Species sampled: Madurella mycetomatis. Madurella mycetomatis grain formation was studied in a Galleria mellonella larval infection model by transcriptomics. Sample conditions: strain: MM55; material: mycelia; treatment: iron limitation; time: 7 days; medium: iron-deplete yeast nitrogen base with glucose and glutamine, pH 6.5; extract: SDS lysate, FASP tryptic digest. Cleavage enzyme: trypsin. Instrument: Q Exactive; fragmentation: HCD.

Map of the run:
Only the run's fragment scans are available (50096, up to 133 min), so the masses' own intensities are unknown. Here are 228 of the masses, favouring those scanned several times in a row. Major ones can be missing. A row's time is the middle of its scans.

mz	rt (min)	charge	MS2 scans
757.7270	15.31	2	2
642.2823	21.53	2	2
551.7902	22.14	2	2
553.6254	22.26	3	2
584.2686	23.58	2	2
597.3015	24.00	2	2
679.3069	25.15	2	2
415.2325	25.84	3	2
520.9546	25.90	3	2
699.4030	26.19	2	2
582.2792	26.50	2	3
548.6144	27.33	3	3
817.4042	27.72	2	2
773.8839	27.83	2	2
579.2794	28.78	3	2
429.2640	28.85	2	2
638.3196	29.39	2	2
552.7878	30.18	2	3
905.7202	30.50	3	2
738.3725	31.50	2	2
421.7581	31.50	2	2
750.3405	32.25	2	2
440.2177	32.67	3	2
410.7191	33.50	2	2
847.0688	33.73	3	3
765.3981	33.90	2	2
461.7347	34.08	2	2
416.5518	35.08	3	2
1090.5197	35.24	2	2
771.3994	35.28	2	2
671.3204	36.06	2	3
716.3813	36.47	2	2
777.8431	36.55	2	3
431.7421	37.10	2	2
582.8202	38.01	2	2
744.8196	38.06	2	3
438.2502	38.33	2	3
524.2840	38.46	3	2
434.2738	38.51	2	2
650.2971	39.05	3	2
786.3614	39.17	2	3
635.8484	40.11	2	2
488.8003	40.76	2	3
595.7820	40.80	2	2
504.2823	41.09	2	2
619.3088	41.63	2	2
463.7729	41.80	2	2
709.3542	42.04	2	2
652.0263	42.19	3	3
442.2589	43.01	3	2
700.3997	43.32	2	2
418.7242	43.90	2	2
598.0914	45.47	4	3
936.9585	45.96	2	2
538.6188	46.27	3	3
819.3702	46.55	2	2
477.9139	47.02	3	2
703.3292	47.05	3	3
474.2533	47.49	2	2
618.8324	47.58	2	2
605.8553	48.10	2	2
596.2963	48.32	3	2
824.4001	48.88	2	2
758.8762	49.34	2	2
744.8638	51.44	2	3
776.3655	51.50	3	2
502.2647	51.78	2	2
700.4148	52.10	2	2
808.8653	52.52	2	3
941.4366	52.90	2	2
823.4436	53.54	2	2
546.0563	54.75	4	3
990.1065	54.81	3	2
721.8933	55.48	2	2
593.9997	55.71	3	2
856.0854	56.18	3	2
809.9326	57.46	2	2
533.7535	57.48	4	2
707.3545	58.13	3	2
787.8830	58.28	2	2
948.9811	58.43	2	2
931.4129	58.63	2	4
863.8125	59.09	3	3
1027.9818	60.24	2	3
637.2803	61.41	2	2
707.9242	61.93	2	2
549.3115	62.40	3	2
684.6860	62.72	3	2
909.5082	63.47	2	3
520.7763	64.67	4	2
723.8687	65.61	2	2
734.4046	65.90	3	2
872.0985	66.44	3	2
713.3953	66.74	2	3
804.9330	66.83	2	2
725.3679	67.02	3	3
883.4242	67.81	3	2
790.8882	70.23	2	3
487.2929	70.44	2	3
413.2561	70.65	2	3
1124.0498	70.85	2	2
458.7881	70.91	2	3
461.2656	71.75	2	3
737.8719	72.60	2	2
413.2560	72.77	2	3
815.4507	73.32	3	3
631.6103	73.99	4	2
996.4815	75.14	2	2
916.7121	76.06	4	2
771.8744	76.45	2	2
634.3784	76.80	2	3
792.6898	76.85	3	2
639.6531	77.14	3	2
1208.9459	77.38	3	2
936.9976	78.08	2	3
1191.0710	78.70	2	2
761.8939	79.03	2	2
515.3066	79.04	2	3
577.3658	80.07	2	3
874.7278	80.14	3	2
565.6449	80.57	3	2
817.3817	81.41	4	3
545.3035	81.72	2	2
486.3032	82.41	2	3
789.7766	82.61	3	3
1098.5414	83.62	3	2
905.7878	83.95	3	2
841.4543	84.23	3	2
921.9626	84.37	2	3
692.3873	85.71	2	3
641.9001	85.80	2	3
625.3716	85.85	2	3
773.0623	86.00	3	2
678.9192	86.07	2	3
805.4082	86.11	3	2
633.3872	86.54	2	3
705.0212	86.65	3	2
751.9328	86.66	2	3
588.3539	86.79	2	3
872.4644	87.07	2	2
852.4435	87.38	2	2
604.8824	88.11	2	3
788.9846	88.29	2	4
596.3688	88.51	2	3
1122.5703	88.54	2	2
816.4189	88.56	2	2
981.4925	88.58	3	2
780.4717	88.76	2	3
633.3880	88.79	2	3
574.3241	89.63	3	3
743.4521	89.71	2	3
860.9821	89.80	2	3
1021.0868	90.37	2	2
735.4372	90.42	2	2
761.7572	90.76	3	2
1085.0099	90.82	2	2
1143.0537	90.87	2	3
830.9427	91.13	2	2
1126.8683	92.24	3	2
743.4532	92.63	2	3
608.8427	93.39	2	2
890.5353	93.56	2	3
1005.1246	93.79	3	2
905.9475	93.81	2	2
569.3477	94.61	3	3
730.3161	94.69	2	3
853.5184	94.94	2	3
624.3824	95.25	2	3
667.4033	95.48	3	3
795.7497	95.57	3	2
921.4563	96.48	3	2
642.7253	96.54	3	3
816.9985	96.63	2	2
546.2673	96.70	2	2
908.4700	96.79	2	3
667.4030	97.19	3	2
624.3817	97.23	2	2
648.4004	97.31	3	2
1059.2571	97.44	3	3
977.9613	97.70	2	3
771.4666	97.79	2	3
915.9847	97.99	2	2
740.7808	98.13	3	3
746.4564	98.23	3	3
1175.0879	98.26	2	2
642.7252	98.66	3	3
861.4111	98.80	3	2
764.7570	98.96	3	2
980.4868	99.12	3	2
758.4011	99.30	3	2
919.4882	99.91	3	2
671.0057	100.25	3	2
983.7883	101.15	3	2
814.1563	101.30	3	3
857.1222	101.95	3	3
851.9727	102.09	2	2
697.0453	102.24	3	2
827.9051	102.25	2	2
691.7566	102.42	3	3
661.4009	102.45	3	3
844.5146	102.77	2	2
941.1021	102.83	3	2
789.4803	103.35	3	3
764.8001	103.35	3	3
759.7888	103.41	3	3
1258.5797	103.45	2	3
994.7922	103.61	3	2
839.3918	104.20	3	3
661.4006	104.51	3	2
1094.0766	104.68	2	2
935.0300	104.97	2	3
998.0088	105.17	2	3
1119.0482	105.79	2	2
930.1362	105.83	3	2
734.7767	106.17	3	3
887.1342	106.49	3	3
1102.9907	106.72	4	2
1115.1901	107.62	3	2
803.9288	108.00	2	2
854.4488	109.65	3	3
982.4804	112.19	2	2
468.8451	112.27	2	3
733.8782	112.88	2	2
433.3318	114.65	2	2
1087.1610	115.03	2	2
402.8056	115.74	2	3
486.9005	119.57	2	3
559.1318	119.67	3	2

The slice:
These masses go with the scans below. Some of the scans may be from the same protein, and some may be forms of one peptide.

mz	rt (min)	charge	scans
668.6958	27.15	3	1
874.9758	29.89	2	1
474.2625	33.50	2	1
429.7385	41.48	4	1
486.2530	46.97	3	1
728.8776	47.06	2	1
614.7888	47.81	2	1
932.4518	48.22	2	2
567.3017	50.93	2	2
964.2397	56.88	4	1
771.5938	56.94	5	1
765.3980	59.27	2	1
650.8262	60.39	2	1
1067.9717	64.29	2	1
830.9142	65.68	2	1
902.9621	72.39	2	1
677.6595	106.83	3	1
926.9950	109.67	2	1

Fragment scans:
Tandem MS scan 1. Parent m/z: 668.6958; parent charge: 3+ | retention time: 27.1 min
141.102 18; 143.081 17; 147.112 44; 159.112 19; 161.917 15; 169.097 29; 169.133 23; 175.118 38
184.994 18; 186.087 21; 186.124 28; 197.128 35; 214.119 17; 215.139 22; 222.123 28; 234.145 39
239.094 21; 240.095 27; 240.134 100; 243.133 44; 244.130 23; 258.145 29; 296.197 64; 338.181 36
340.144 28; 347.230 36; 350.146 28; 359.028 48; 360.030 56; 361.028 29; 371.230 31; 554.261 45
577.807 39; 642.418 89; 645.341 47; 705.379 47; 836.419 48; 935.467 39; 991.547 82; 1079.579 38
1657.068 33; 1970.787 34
Top candidate: EKLEAAANVSPDHPVVISK
Reliability: 0.90
Interpreted peaks: 147.112 y(1), 234.145 y(2), 347.230 y(3), 642.418 y(6), 991.547 y(9), 258.145 b(2), 371.230 b(3), 215.139 y(4)-NH3(2+), 240.134 b(2)-H2O, 214.119 internal AAA, 296.197 internal PVV, 350.146 internal PDH

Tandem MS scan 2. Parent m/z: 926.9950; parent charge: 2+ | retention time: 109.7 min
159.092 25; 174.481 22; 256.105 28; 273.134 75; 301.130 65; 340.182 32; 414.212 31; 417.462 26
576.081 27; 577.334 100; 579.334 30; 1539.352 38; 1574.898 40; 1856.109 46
Top candidate: NWLTTVVDYLAPLGYK
Reliability: 0.60
Alternative assignments: none of these (0.40)
Interpreted peaks: 577.334 y(5), 301.130 b(2), 414.212 b(3), 273.134 a(2), 159.092 imm W

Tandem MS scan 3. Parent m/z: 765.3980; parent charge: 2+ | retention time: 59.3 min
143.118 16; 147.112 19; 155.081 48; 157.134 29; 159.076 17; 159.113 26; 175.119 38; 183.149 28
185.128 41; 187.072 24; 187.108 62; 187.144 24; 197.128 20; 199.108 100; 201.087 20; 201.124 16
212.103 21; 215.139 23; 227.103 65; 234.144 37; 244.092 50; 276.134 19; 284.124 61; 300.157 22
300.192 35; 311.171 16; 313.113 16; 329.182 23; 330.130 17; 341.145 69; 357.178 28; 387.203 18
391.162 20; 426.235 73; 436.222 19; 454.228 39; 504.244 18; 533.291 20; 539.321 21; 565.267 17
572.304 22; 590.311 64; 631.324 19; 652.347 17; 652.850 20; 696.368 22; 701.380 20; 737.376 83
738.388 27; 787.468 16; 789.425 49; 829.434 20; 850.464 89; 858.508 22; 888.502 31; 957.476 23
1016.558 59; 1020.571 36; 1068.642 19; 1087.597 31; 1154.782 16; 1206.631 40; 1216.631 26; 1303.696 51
Top candidate: PEPGEGILFGGELSK
Reliability: 0.99
Interpreted peaks: 147.112 y(1), 234.144 y(2), 533.291 y(5), 590.311 y(6), 737.376 y(7), 850.464 y(8), 1020.571 y(10), 1206.631 y(12), 1303.696 y(13), 652.347 y(13)(2+), 227.103 b(2), 572.304 y(6)-H2O, 199.108 a(2), 244.092 internal GEG, 284.124 internal EPG, 300.157 internal EGI, 341.145 internal PGEG, 357.178 internal GEGI, 391.162 internal FGGE, 454.228 internal PGEGI, 652.850 y(13)(2+) isotope

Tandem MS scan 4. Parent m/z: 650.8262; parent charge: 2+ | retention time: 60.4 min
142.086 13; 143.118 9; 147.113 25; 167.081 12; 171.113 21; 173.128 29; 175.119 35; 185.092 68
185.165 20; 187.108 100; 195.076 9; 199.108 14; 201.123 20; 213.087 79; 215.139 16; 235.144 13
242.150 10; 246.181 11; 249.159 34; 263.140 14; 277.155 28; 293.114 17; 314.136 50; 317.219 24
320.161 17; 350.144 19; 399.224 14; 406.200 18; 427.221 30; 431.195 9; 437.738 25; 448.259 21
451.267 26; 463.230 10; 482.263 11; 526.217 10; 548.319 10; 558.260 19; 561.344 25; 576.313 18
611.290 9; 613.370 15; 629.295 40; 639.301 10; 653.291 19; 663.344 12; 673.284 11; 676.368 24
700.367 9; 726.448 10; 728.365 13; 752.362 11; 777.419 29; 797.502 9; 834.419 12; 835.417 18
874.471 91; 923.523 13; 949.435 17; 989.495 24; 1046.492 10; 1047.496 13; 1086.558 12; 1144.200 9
Top candidate: DVPDPTDLMAVK
Reliability: 0.99
Interpreted peaks: 147.113 y(1), 246.181 y(2), 317.219 y(3), 448.259 y(4), 561.344 y(5), 676.368 y(6), 777.419 y(7), 874.471 y(8), 437.738 y(8)(2+), 989.495 y(9), 1086.558 y(10), 187.108 a(2), 314.136 internal DPT, 427.221 internal PTDL, 431.195 internal DLMA, 526.217 internal PDPTD, 558.260 internal PTDLM, 629.295 internal PTDLMA, 639.301 internal PDPTDL

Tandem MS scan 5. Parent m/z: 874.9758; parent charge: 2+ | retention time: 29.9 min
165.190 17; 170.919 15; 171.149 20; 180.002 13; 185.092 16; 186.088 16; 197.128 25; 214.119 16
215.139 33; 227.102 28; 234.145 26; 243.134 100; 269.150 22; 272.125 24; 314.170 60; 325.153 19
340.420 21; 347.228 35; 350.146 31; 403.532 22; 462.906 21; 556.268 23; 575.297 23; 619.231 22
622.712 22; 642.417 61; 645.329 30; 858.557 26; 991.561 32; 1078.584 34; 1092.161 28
Top candidate: LEAAANVSPDHPVVISK isolated at M+2
Reliability: 0.90
Interpreted peaks: 234.145 y(2), 347.228 y(3), 642.417 y(6), 991.561 y(9), 1078.584 y(10), 243.134 b(2), 314.170 b(3), 215.139 a(2), 185.092 internal SP, 186.088 internal AN, 197.128 internal PV, 214.119 internal NV, 272.125 internal EAA, 350.146 internal PDH

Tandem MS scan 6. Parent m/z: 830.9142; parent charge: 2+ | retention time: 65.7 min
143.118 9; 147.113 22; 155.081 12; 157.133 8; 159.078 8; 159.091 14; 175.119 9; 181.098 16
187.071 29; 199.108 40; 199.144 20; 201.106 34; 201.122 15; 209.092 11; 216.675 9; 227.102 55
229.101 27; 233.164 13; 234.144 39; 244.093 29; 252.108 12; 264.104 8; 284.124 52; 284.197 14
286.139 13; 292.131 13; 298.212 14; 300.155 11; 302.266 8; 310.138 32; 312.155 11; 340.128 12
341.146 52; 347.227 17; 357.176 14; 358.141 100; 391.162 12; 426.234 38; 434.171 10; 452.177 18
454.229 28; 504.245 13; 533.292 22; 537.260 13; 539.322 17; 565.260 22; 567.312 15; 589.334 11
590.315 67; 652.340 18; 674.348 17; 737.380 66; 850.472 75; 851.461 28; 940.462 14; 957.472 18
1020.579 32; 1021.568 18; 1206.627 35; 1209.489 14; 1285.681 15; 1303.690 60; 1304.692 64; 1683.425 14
Relative to scan 3, the neutral mass is about 131.03 Da heavier. Shared peaks include that scan's y(5), y(6), y(7), y(8), y(10), y(12), y(13) and y(13)(2+). Moved by the same mass: that scan's b(2) to 358.141 (b(3) here).
Top candidate: MPEPGEGILFGGELSK
Reliability: 0.99
Interpreted peaks: 147.113 y(1), 234.144 y(2), 347.227 y(3), 533.292 y(5), 590.315 y(6), 737.380 y(7), 850.472 y(8), 1020.579 y(10), 1206.627 y(12), 1303.690 y(13), 652.340 y(13)(2+), 229.101 b(2), 358.141 b(3), 1285.681 y(13)-H2O, 340.128 b(3)-H2O, 201.106 a(2), 155.081 internal PG, 159.078 internal GE-CO, 187.071 internal GE, 199.108 internal PE-CO, 201.122 internal LS, 209.092 internal PE-H2O, 227.102 internal PE, 244.093 internal GEG, 284.124 internal EPG, 284.197 internal GIL, 300.155 internal EGI, 341.146 internal PGEG, 357.176 internal GEGI, 391.162 internal FGGE, 454.229 internal PGEGI, 567.312 internal PGEGIL, 1304.692 y(13) isotope

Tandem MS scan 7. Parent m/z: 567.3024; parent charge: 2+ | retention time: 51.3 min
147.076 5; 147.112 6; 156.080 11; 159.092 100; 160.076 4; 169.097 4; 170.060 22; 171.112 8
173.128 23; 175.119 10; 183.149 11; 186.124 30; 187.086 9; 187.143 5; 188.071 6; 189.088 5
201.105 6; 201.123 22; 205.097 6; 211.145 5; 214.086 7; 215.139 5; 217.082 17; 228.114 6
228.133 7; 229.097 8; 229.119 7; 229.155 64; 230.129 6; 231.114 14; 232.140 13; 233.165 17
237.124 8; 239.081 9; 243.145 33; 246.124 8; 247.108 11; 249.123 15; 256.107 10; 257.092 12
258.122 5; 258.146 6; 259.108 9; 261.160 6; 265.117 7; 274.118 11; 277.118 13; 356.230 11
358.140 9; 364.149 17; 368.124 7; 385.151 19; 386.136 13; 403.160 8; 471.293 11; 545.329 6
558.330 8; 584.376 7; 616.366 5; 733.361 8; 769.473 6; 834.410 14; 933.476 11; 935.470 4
Top candidate: WSEFIGGKPL
Reliability: 0.99
Interpreted peaks: 229.155 y(2), 471.293 y(5), 584.376 y(6), 274.118 b(2), 403.160 b(3), 211.145 y(2)-H2O, 256.107 b(2)-H2O, 385.151 b(3)-H2O, 246.124 a(2), 228.133 internal IGG, 243.145 internal GGK, 356.230 internal IGGK, 364.149 internal SEF, 159.092 imm W

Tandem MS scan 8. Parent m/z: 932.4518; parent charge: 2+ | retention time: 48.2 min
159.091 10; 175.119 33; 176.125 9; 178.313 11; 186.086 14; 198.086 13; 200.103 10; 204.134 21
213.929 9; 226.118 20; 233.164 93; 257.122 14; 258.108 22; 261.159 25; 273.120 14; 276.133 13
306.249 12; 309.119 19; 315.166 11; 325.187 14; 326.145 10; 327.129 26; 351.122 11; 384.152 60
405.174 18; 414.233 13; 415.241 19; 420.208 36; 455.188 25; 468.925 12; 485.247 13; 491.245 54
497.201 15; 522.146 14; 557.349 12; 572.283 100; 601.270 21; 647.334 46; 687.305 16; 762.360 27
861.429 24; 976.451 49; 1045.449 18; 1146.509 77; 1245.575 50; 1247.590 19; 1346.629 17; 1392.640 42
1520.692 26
Top candidate: FIEGAQEIDVDGVASEGK
Reliability: 0.99
Interpreted peaks: 204.134 y(2), 420.208 y(4), 491.245 y(5), 647.334 y(7), 762.360 y(8), 861.429 y(9), 976.451 y(10), 1346.629 y(13), 261.159 b(2), 315.166 y(3)-H2O, 233.164 a(2), 257.122 internal GAQ, 258.108 internal EGA

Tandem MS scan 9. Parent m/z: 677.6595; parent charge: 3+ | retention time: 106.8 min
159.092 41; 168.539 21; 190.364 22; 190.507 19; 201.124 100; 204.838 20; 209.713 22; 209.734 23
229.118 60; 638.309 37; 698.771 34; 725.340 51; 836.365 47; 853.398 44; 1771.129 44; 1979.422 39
Top candidate: DLVEAYWTSLQSAMNFR
Reliability: 0.90
Interpreted peaks: 638.309 y(5), 725.340 y(6), 853.398 y(7), 229.118 b(2), 836.365 y(7)-NH3, 201.124 a(2), 159.092 imm W

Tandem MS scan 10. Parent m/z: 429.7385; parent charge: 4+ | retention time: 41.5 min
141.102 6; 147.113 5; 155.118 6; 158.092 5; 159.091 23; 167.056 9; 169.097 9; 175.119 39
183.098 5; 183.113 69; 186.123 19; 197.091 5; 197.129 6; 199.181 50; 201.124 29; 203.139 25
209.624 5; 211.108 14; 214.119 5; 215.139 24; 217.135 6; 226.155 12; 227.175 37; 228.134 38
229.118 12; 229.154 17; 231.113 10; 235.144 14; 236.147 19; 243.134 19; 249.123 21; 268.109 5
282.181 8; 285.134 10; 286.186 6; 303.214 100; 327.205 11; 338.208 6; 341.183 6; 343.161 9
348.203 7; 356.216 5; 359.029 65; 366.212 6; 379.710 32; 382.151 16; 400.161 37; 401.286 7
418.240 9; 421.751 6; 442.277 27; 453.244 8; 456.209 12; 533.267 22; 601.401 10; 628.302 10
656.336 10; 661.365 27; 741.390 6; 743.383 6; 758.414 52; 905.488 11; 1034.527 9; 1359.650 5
Top candidate: INVEIIEFPKDDKR
Reliability: 0.99
Interpreted peaks: 175.119 y(1), 303.214 y(2), 418.240 y(3), 209.624 y(3)(2+), 533.267 y(4), 661.365 y(5), 758.414 y(6), 379.710 y(6)(2+), 905.488 y(7), 453.244 y(7)(2+), 1034.527 y(8), 228.134 b(2), 327.205 b(3), 158.092 y(1)-NH3, 286.186 y(2)-NH3, 741.390 y(6)-NH3, 211.108 b(2)-NH3, 338.208 internal EII-H2O, 341.183 internal PKD, 343.161 internal NVE, 356.216 internal EII, 456.209 internal PKDD

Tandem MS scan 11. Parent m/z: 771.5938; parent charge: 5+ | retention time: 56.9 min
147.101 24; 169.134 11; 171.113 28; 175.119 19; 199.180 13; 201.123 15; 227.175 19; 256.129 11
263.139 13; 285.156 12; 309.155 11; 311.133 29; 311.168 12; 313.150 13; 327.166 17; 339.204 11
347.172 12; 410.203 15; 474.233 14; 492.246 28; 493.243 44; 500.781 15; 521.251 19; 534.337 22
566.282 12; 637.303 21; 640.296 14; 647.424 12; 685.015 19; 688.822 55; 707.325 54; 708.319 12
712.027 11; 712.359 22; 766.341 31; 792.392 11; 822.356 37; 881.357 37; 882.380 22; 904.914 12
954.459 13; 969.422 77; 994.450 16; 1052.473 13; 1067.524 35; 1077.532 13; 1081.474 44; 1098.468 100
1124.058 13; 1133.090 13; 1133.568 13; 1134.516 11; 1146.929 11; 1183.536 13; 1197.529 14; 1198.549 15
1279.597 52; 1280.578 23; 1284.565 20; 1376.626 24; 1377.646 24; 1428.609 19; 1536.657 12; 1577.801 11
Top candidate: LIVHAISEHVEQAGVHSGDATLVLPPTSLDETTMER isolated at M+1
Reliability: 0.90
Interpreted peaks: 175.119 y(1), 637.303 y(5), 766.341 y(6), 881.357 y(7), 994.450 y(8), 1081.474 y(9), 1279.597 y(11), 640.296 y(11)(2+), 1376.626 y(12), 688.822 y(12)(2+), 1377.646 y(26)(2+), 227.175 b(2), 534.337 b(5), 647.424 b(6), 500.781 b(9)(2+), 1133.090 b(22)(2+), 1067.524 b(21)-H2O(2+), 1124.058 b(22)-H2O(2+), 199.180 a(2)

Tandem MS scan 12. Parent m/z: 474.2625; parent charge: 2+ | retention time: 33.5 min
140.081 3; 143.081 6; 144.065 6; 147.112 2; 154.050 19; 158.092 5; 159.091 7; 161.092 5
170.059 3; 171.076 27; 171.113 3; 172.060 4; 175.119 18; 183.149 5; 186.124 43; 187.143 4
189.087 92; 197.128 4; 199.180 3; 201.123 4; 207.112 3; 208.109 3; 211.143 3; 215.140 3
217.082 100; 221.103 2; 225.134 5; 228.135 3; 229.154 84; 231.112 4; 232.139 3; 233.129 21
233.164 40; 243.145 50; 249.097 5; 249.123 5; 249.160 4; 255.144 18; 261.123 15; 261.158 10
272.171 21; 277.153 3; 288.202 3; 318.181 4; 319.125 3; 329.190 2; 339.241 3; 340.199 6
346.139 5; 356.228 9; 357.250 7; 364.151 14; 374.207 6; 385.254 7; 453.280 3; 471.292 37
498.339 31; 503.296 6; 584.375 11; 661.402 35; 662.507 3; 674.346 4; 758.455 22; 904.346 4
Compared with scan 7, this peptide measures about 186.08 Da lighter. The peaks in common include that scan's y(2), y(5) and y(6). Shifted by that mass: scan 7's b(3) to 217.082 (b(2) here).
Top candidate: SEFIGGKPL
Reliability: 0.98
Interpreted peaks: 229.154 y(2), 357.250 y(3), 471.292 y(5), 584.375 y(6), 217.082 b(2), 364.151 b(3), 211.143 y(2)-H2O, 339.241 y(3)-H2O, 346.139 b(3)-H2O, 189.087 a(2), 228.135 internal IGG, 243.145 internal GGK, 318.181 internal FIG, 340.199 internal GGKP, 356.228 internal IGGK

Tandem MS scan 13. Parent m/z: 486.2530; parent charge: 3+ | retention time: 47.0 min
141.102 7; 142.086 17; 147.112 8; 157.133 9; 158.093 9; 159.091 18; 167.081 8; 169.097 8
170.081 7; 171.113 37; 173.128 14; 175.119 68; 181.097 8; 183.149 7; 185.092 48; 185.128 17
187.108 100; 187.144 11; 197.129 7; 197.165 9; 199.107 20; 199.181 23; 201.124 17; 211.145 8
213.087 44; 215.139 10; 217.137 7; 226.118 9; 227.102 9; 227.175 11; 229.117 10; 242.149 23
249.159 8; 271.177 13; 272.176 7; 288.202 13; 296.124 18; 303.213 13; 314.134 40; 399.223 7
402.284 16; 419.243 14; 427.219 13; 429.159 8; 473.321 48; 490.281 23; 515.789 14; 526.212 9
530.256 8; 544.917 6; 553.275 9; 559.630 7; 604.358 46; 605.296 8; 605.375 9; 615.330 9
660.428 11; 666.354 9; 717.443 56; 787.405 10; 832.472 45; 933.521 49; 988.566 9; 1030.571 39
Relative to scan 4, this peptide measures about 156.10 Da heavier. Shifted by that mass: scan 4's y(1) to 303.213 (y(2) here), y(2) to 402.284 (y(3) here), y(3) to 473.321 (y(4) here), y(4) to 604.358 (y(5) here), y(5) to 717.443 (y(6) here).
Top candidate: DVPDPTDLMAVKR
Reliability: 0.99
Interpreted peaks: 175.119 y(1), 303.213 y(2), 402.284 y(3), 473.321 y(4), 604.358 y(5), 717.443 y(6), 832.472 y(7), 933.521 y(8), 1030.571 y(9), 515.789 y(9)(2+), 158.093 y(1)-NH3, 187.108 a(2), 171.113 internal AV, 181.097 internal PT-H2O, 185.092 internal PD-CO, 197.129 internal VP, 199.107 internal PT, 201.124 internal DL-CO, 213.087 internal PD, 229.117 internal DL, 296.124 internal DPT-H2O, 314.134 internal DPT, 427.219 internal PTDL, 429.159 internal DPTD, 526.212 internal PDPTD

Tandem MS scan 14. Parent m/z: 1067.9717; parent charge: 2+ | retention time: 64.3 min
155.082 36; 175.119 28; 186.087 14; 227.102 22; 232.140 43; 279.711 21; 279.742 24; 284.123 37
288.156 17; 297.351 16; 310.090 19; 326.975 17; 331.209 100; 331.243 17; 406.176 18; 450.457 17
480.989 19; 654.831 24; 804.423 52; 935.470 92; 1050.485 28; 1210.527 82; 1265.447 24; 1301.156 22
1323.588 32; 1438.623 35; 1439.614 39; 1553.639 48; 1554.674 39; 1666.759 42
Top candidate: no confident match

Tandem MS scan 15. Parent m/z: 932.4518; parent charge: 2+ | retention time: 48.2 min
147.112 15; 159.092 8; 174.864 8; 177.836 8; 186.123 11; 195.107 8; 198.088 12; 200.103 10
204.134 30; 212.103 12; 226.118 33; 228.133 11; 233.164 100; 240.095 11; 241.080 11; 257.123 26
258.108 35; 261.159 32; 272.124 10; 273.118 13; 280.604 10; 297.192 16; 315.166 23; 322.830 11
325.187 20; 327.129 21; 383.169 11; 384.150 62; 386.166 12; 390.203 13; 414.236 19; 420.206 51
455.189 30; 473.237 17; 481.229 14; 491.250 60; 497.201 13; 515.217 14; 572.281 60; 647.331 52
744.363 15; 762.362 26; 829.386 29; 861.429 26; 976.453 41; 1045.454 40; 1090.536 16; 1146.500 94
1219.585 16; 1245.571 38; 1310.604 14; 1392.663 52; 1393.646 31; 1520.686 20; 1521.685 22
The same precursor as scan 8 and at about the same time. Recurring here: scan 8's b(2), y(2), y(4), y(5), y(7), y(8), y(9) and y(10).
Top candidate: FIEGAQEIDVDGVASEGK
Reliability: 0.99
Interpreted peaks: 147.112 y(1), 204.134 y(2), 420.206 y(4), 491.250 y(5), 647.331 y(7), 762.362 y(8), 861.429 y(9), 976.453 y(10), 261.159 b(2), 390.203 b(3), 186.123 y(2)-H2O, 315.166 y(3)-H2O, 473.237 y(5)-H2O, 744.363 y(8)-H2O, 233.164 a(2), 228.133 internal GVA, 240.095 internal EGA-H2O, 257.123 internal GAQ, 258.108 internal EGA, 272.124 internal VDG, 386.166 internal EGAQ

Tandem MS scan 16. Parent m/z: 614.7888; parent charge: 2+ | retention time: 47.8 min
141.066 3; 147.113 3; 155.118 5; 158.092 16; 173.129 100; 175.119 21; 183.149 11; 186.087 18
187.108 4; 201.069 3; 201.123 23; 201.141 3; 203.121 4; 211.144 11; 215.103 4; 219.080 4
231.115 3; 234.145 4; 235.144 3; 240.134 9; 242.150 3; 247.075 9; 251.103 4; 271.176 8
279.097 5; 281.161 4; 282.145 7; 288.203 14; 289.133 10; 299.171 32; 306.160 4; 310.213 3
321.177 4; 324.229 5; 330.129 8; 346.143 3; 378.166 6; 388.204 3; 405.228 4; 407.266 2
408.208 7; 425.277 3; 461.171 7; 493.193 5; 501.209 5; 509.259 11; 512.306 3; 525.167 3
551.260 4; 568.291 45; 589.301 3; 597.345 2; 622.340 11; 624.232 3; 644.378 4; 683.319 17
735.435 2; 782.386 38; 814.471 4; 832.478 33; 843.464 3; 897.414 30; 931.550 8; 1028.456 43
Top candidate: TVMDVDYVMR
Reliability: 0.99
Interpreted peaks: 175.119 y(1), 306.160 y(2), 405.228 y(3), 568.291 y(4), 683.319 y(5), 782.386 y(6), 897.414 y(7), 1028.456 y(8), 201.123 b(2), 158.092 y(1)-NH3, 289.133 y(2)-NH3, 388.204 y(3)-NH3, 551.260 y(4)-NH3, 173.129 a(2), 187.108 internal DV-CO, 203.121 internal VM-CO, 215.103 internal DV, 219.080 internal MD-CO, 231.115 internal VM, 247.075 internal MD, 251.103 internal DY-CO, 279.097 internal DY, 330.129 internal DVD, 346.143 internal VMD, 378.166 internal VDY, 461.171 internal MDVD, 493.193 internal DVDY

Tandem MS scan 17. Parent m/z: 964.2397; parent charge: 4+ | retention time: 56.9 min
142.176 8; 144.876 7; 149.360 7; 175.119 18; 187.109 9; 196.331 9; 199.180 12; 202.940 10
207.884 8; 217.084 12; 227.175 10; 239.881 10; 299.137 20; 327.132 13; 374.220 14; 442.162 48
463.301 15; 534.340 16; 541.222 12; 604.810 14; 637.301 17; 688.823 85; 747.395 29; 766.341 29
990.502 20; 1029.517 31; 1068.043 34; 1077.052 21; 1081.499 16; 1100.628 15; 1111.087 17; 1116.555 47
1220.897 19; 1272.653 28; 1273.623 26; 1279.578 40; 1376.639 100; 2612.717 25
Top candidate: LIVHAISEHVEQAGVHSGDATLVLPPTSLDETTMER isolated at M+1
Reliability: 0.90
Interpreted peaks: 175.119 y(1), 637.301 y(5), 766.341 y(6), 1279.578 y(11), 1376.639 y(12), 688.823 y(12)(2+), 227.175 b(2), 463.301 b(4), 534.340 b(5), 990.502 b(19)(2+), 199.180 a(2), 217.084 internal SE

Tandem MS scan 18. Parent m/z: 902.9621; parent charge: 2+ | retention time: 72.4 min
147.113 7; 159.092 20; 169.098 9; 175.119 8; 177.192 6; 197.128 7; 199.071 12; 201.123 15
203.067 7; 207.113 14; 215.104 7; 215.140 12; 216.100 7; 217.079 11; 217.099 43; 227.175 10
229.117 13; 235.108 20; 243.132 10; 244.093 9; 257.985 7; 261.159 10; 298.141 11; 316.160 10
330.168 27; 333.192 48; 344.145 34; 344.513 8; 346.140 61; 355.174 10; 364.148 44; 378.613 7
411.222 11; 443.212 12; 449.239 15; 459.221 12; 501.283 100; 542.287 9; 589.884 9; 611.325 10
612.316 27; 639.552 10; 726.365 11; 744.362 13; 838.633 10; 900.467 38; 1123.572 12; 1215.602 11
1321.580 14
Top candidate: FSEILDSIGVDQPAWK
Reliability: 0.99
Interpreted peaks: 147.113 y(1), 333.192 y(2), 501.283 y(4), 744.362 y(6), 900.467 y(8), 1215.602 y(11), 235.108 b(2), 364.148 b(3), 612.316 y(5)-NH3, 726.365 y(6)-H2O, 217.099 b(2)-H2O, 346.140 b(3)-H2O, 459.221 b(4)-H2O, 207.113 a(2), 169.098 internal PA, 201.123 internal SI, 203.067 internal DS, 215.104 internal VD, 215.140 internal EI-CO, 227.175 internal IL, 229.117 internal LD, 243.132 internal EI, 244.093 internal DQ, 330.168 internal SEI, 355.174 internal PAW, 159.092 imm W

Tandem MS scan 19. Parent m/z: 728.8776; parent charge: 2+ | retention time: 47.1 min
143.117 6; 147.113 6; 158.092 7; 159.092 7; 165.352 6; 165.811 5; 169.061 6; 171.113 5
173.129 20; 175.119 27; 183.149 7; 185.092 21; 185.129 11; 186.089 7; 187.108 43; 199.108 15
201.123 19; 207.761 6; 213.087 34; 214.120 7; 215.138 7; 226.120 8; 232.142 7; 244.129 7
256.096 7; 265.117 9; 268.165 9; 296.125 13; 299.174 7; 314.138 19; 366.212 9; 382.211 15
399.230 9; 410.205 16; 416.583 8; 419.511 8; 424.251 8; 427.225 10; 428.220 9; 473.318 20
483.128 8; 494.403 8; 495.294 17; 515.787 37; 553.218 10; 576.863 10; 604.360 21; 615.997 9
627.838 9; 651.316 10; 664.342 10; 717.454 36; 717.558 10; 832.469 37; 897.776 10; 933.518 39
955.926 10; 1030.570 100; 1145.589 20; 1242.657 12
The same neutral mass as scan 13, at another charge and at about the same time. The peaks in common include scan 13's y(1), y(4), y(5), y(7), y(8), y(9) and y(9)(2+).
Top candidate: DVPDPTDLMAVKR
Reliability: 0.99
Interpreted peaks: 175.119 y(1), 473.318 y(4), 604.360 y(5), 832.469 y(7), 933.518 y(8), 1030.570 y(9), 515.787 y(9)(2+), 1145.589 y(10), 1242.657 y(11), 158.092 y(1)-NH3, 187.108 a(2), 143.117 internal AV-CO, 171.113 internal AV, 185.092 internal PD-CO, 199.108 internal PT, 213.087 internal PD

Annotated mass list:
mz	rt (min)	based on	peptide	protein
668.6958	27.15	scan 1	EKLEAAANVSPDHPVVISK	Carbamoyl phosphate synthase arginine-specific large chain, mitochondrial (A0A175WGX2)
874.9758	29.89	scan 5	LEAAANVSPDHPVVISK isolated at M+2	Carbamoyl phosphate synthase arginine-specific large chain, mitochondrial (A0A175WGX2)
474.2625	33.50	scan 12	SEFIGGKPL	Carbamoyl phosphate synthase arginine-specific large chain, mitochondrial (A0A175WGX2)
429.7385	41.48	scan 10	INVEIIEFPKDDKR	Carbamoyl phosphate synthase arginine-specific large chain, mitochondrial (A0A175WGX2)
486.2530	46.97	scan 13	DVPDPTDLMAVKR	Carbamoyl phosphate synthase arginine-specific large chain, mitochondrial (A0A175WGX2)
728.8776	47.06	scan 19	DVPDPTDLMAVKR	Carbamoyl phosphate synthase arginine-specific large chain, mitochondrial (A0A175WGX2)
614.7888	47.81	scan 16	TVMDVDYVMR	Carbamoyl phosphate synthase arginine-specific large chain, mitochondrial (A0A175WGX2)
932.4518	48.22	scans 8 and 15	FIEGAQEIDVDGVASEGK	Carbamoyl phosphate synthase arginine-specific large chain, mitochondrial (A0A175WGX2)
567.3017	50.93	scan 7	WSEFIGGKPL	Carbamoyl phosphate synthase arginine-specific large chain, mitochondrial (A0A175WGX2)
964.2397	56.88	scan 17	LIVHAISEHVEQAGVHSGDATLVLPPTSLDETTMER isolated at M+1	Carbamoyl phosphate synthase arginine-specific large chain, mitochondrial (A0A175WGX2)
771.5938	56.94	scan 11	LIVHAISEHVEQAGVHSGDATLVLPPTSLDETTMER isolated at M+1	Carbamoyl phosphate synthase arginine-specific large chain, mitochondrial (A0A175WGX2)
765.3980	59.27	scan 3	PEPGEGILFGGELSK	Carbamoyl phosphate synthase arginine-specific large chain, mitochondrial (A0A175WGX2)
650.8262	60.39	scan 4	DVPDPTDLMAVK	Carbamoyl phosphate synthase arginine-specific large chain, mitochondrial (A0A175WGX2)
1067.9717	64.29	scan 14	unknown	-
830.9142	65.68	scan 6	MPEPGEGILFGGELSK	Carbamoyl phosphate synthase arginine-specific large chain, mitochondrial (A0A175WGX2)
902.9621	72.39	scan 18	FSEILDSIGVDQPAWK	Carbamoyl phosphate synthase arginine-specific large chain, mitochondrial (A0A175WGX2)
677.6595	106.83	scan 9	DLVEAYWTSLQSAMNFR	Carbamoyl phosphate synthase arginine-specific large chain, mitochondrial (A0A175WGX2)
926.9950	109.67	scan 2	NWLTTVVDYLAPLGYK (uncertain)	Carbamoyl phosphate synthase arginine-specific large chain, mitochondrial (A0A175WGX2), if the peptide is right

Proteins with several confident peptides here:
- Scans 1, 3, 4, 5, 6, 7, 8, 9, 10, 11, 12, 13, 15, 16, 17, 18 and 19: 14 peptides of Carbamoyl phosphate synthase arginine-specific large chain, mitochondrial (MMYC01_200506, A0A175WGX2). These scans cover residues 754-769, 812-884, 955-967, 1005-1037, 1073-1086, 1110-1119 and 1160-1169 of its 1169 residues. Scan 2 may belong here too.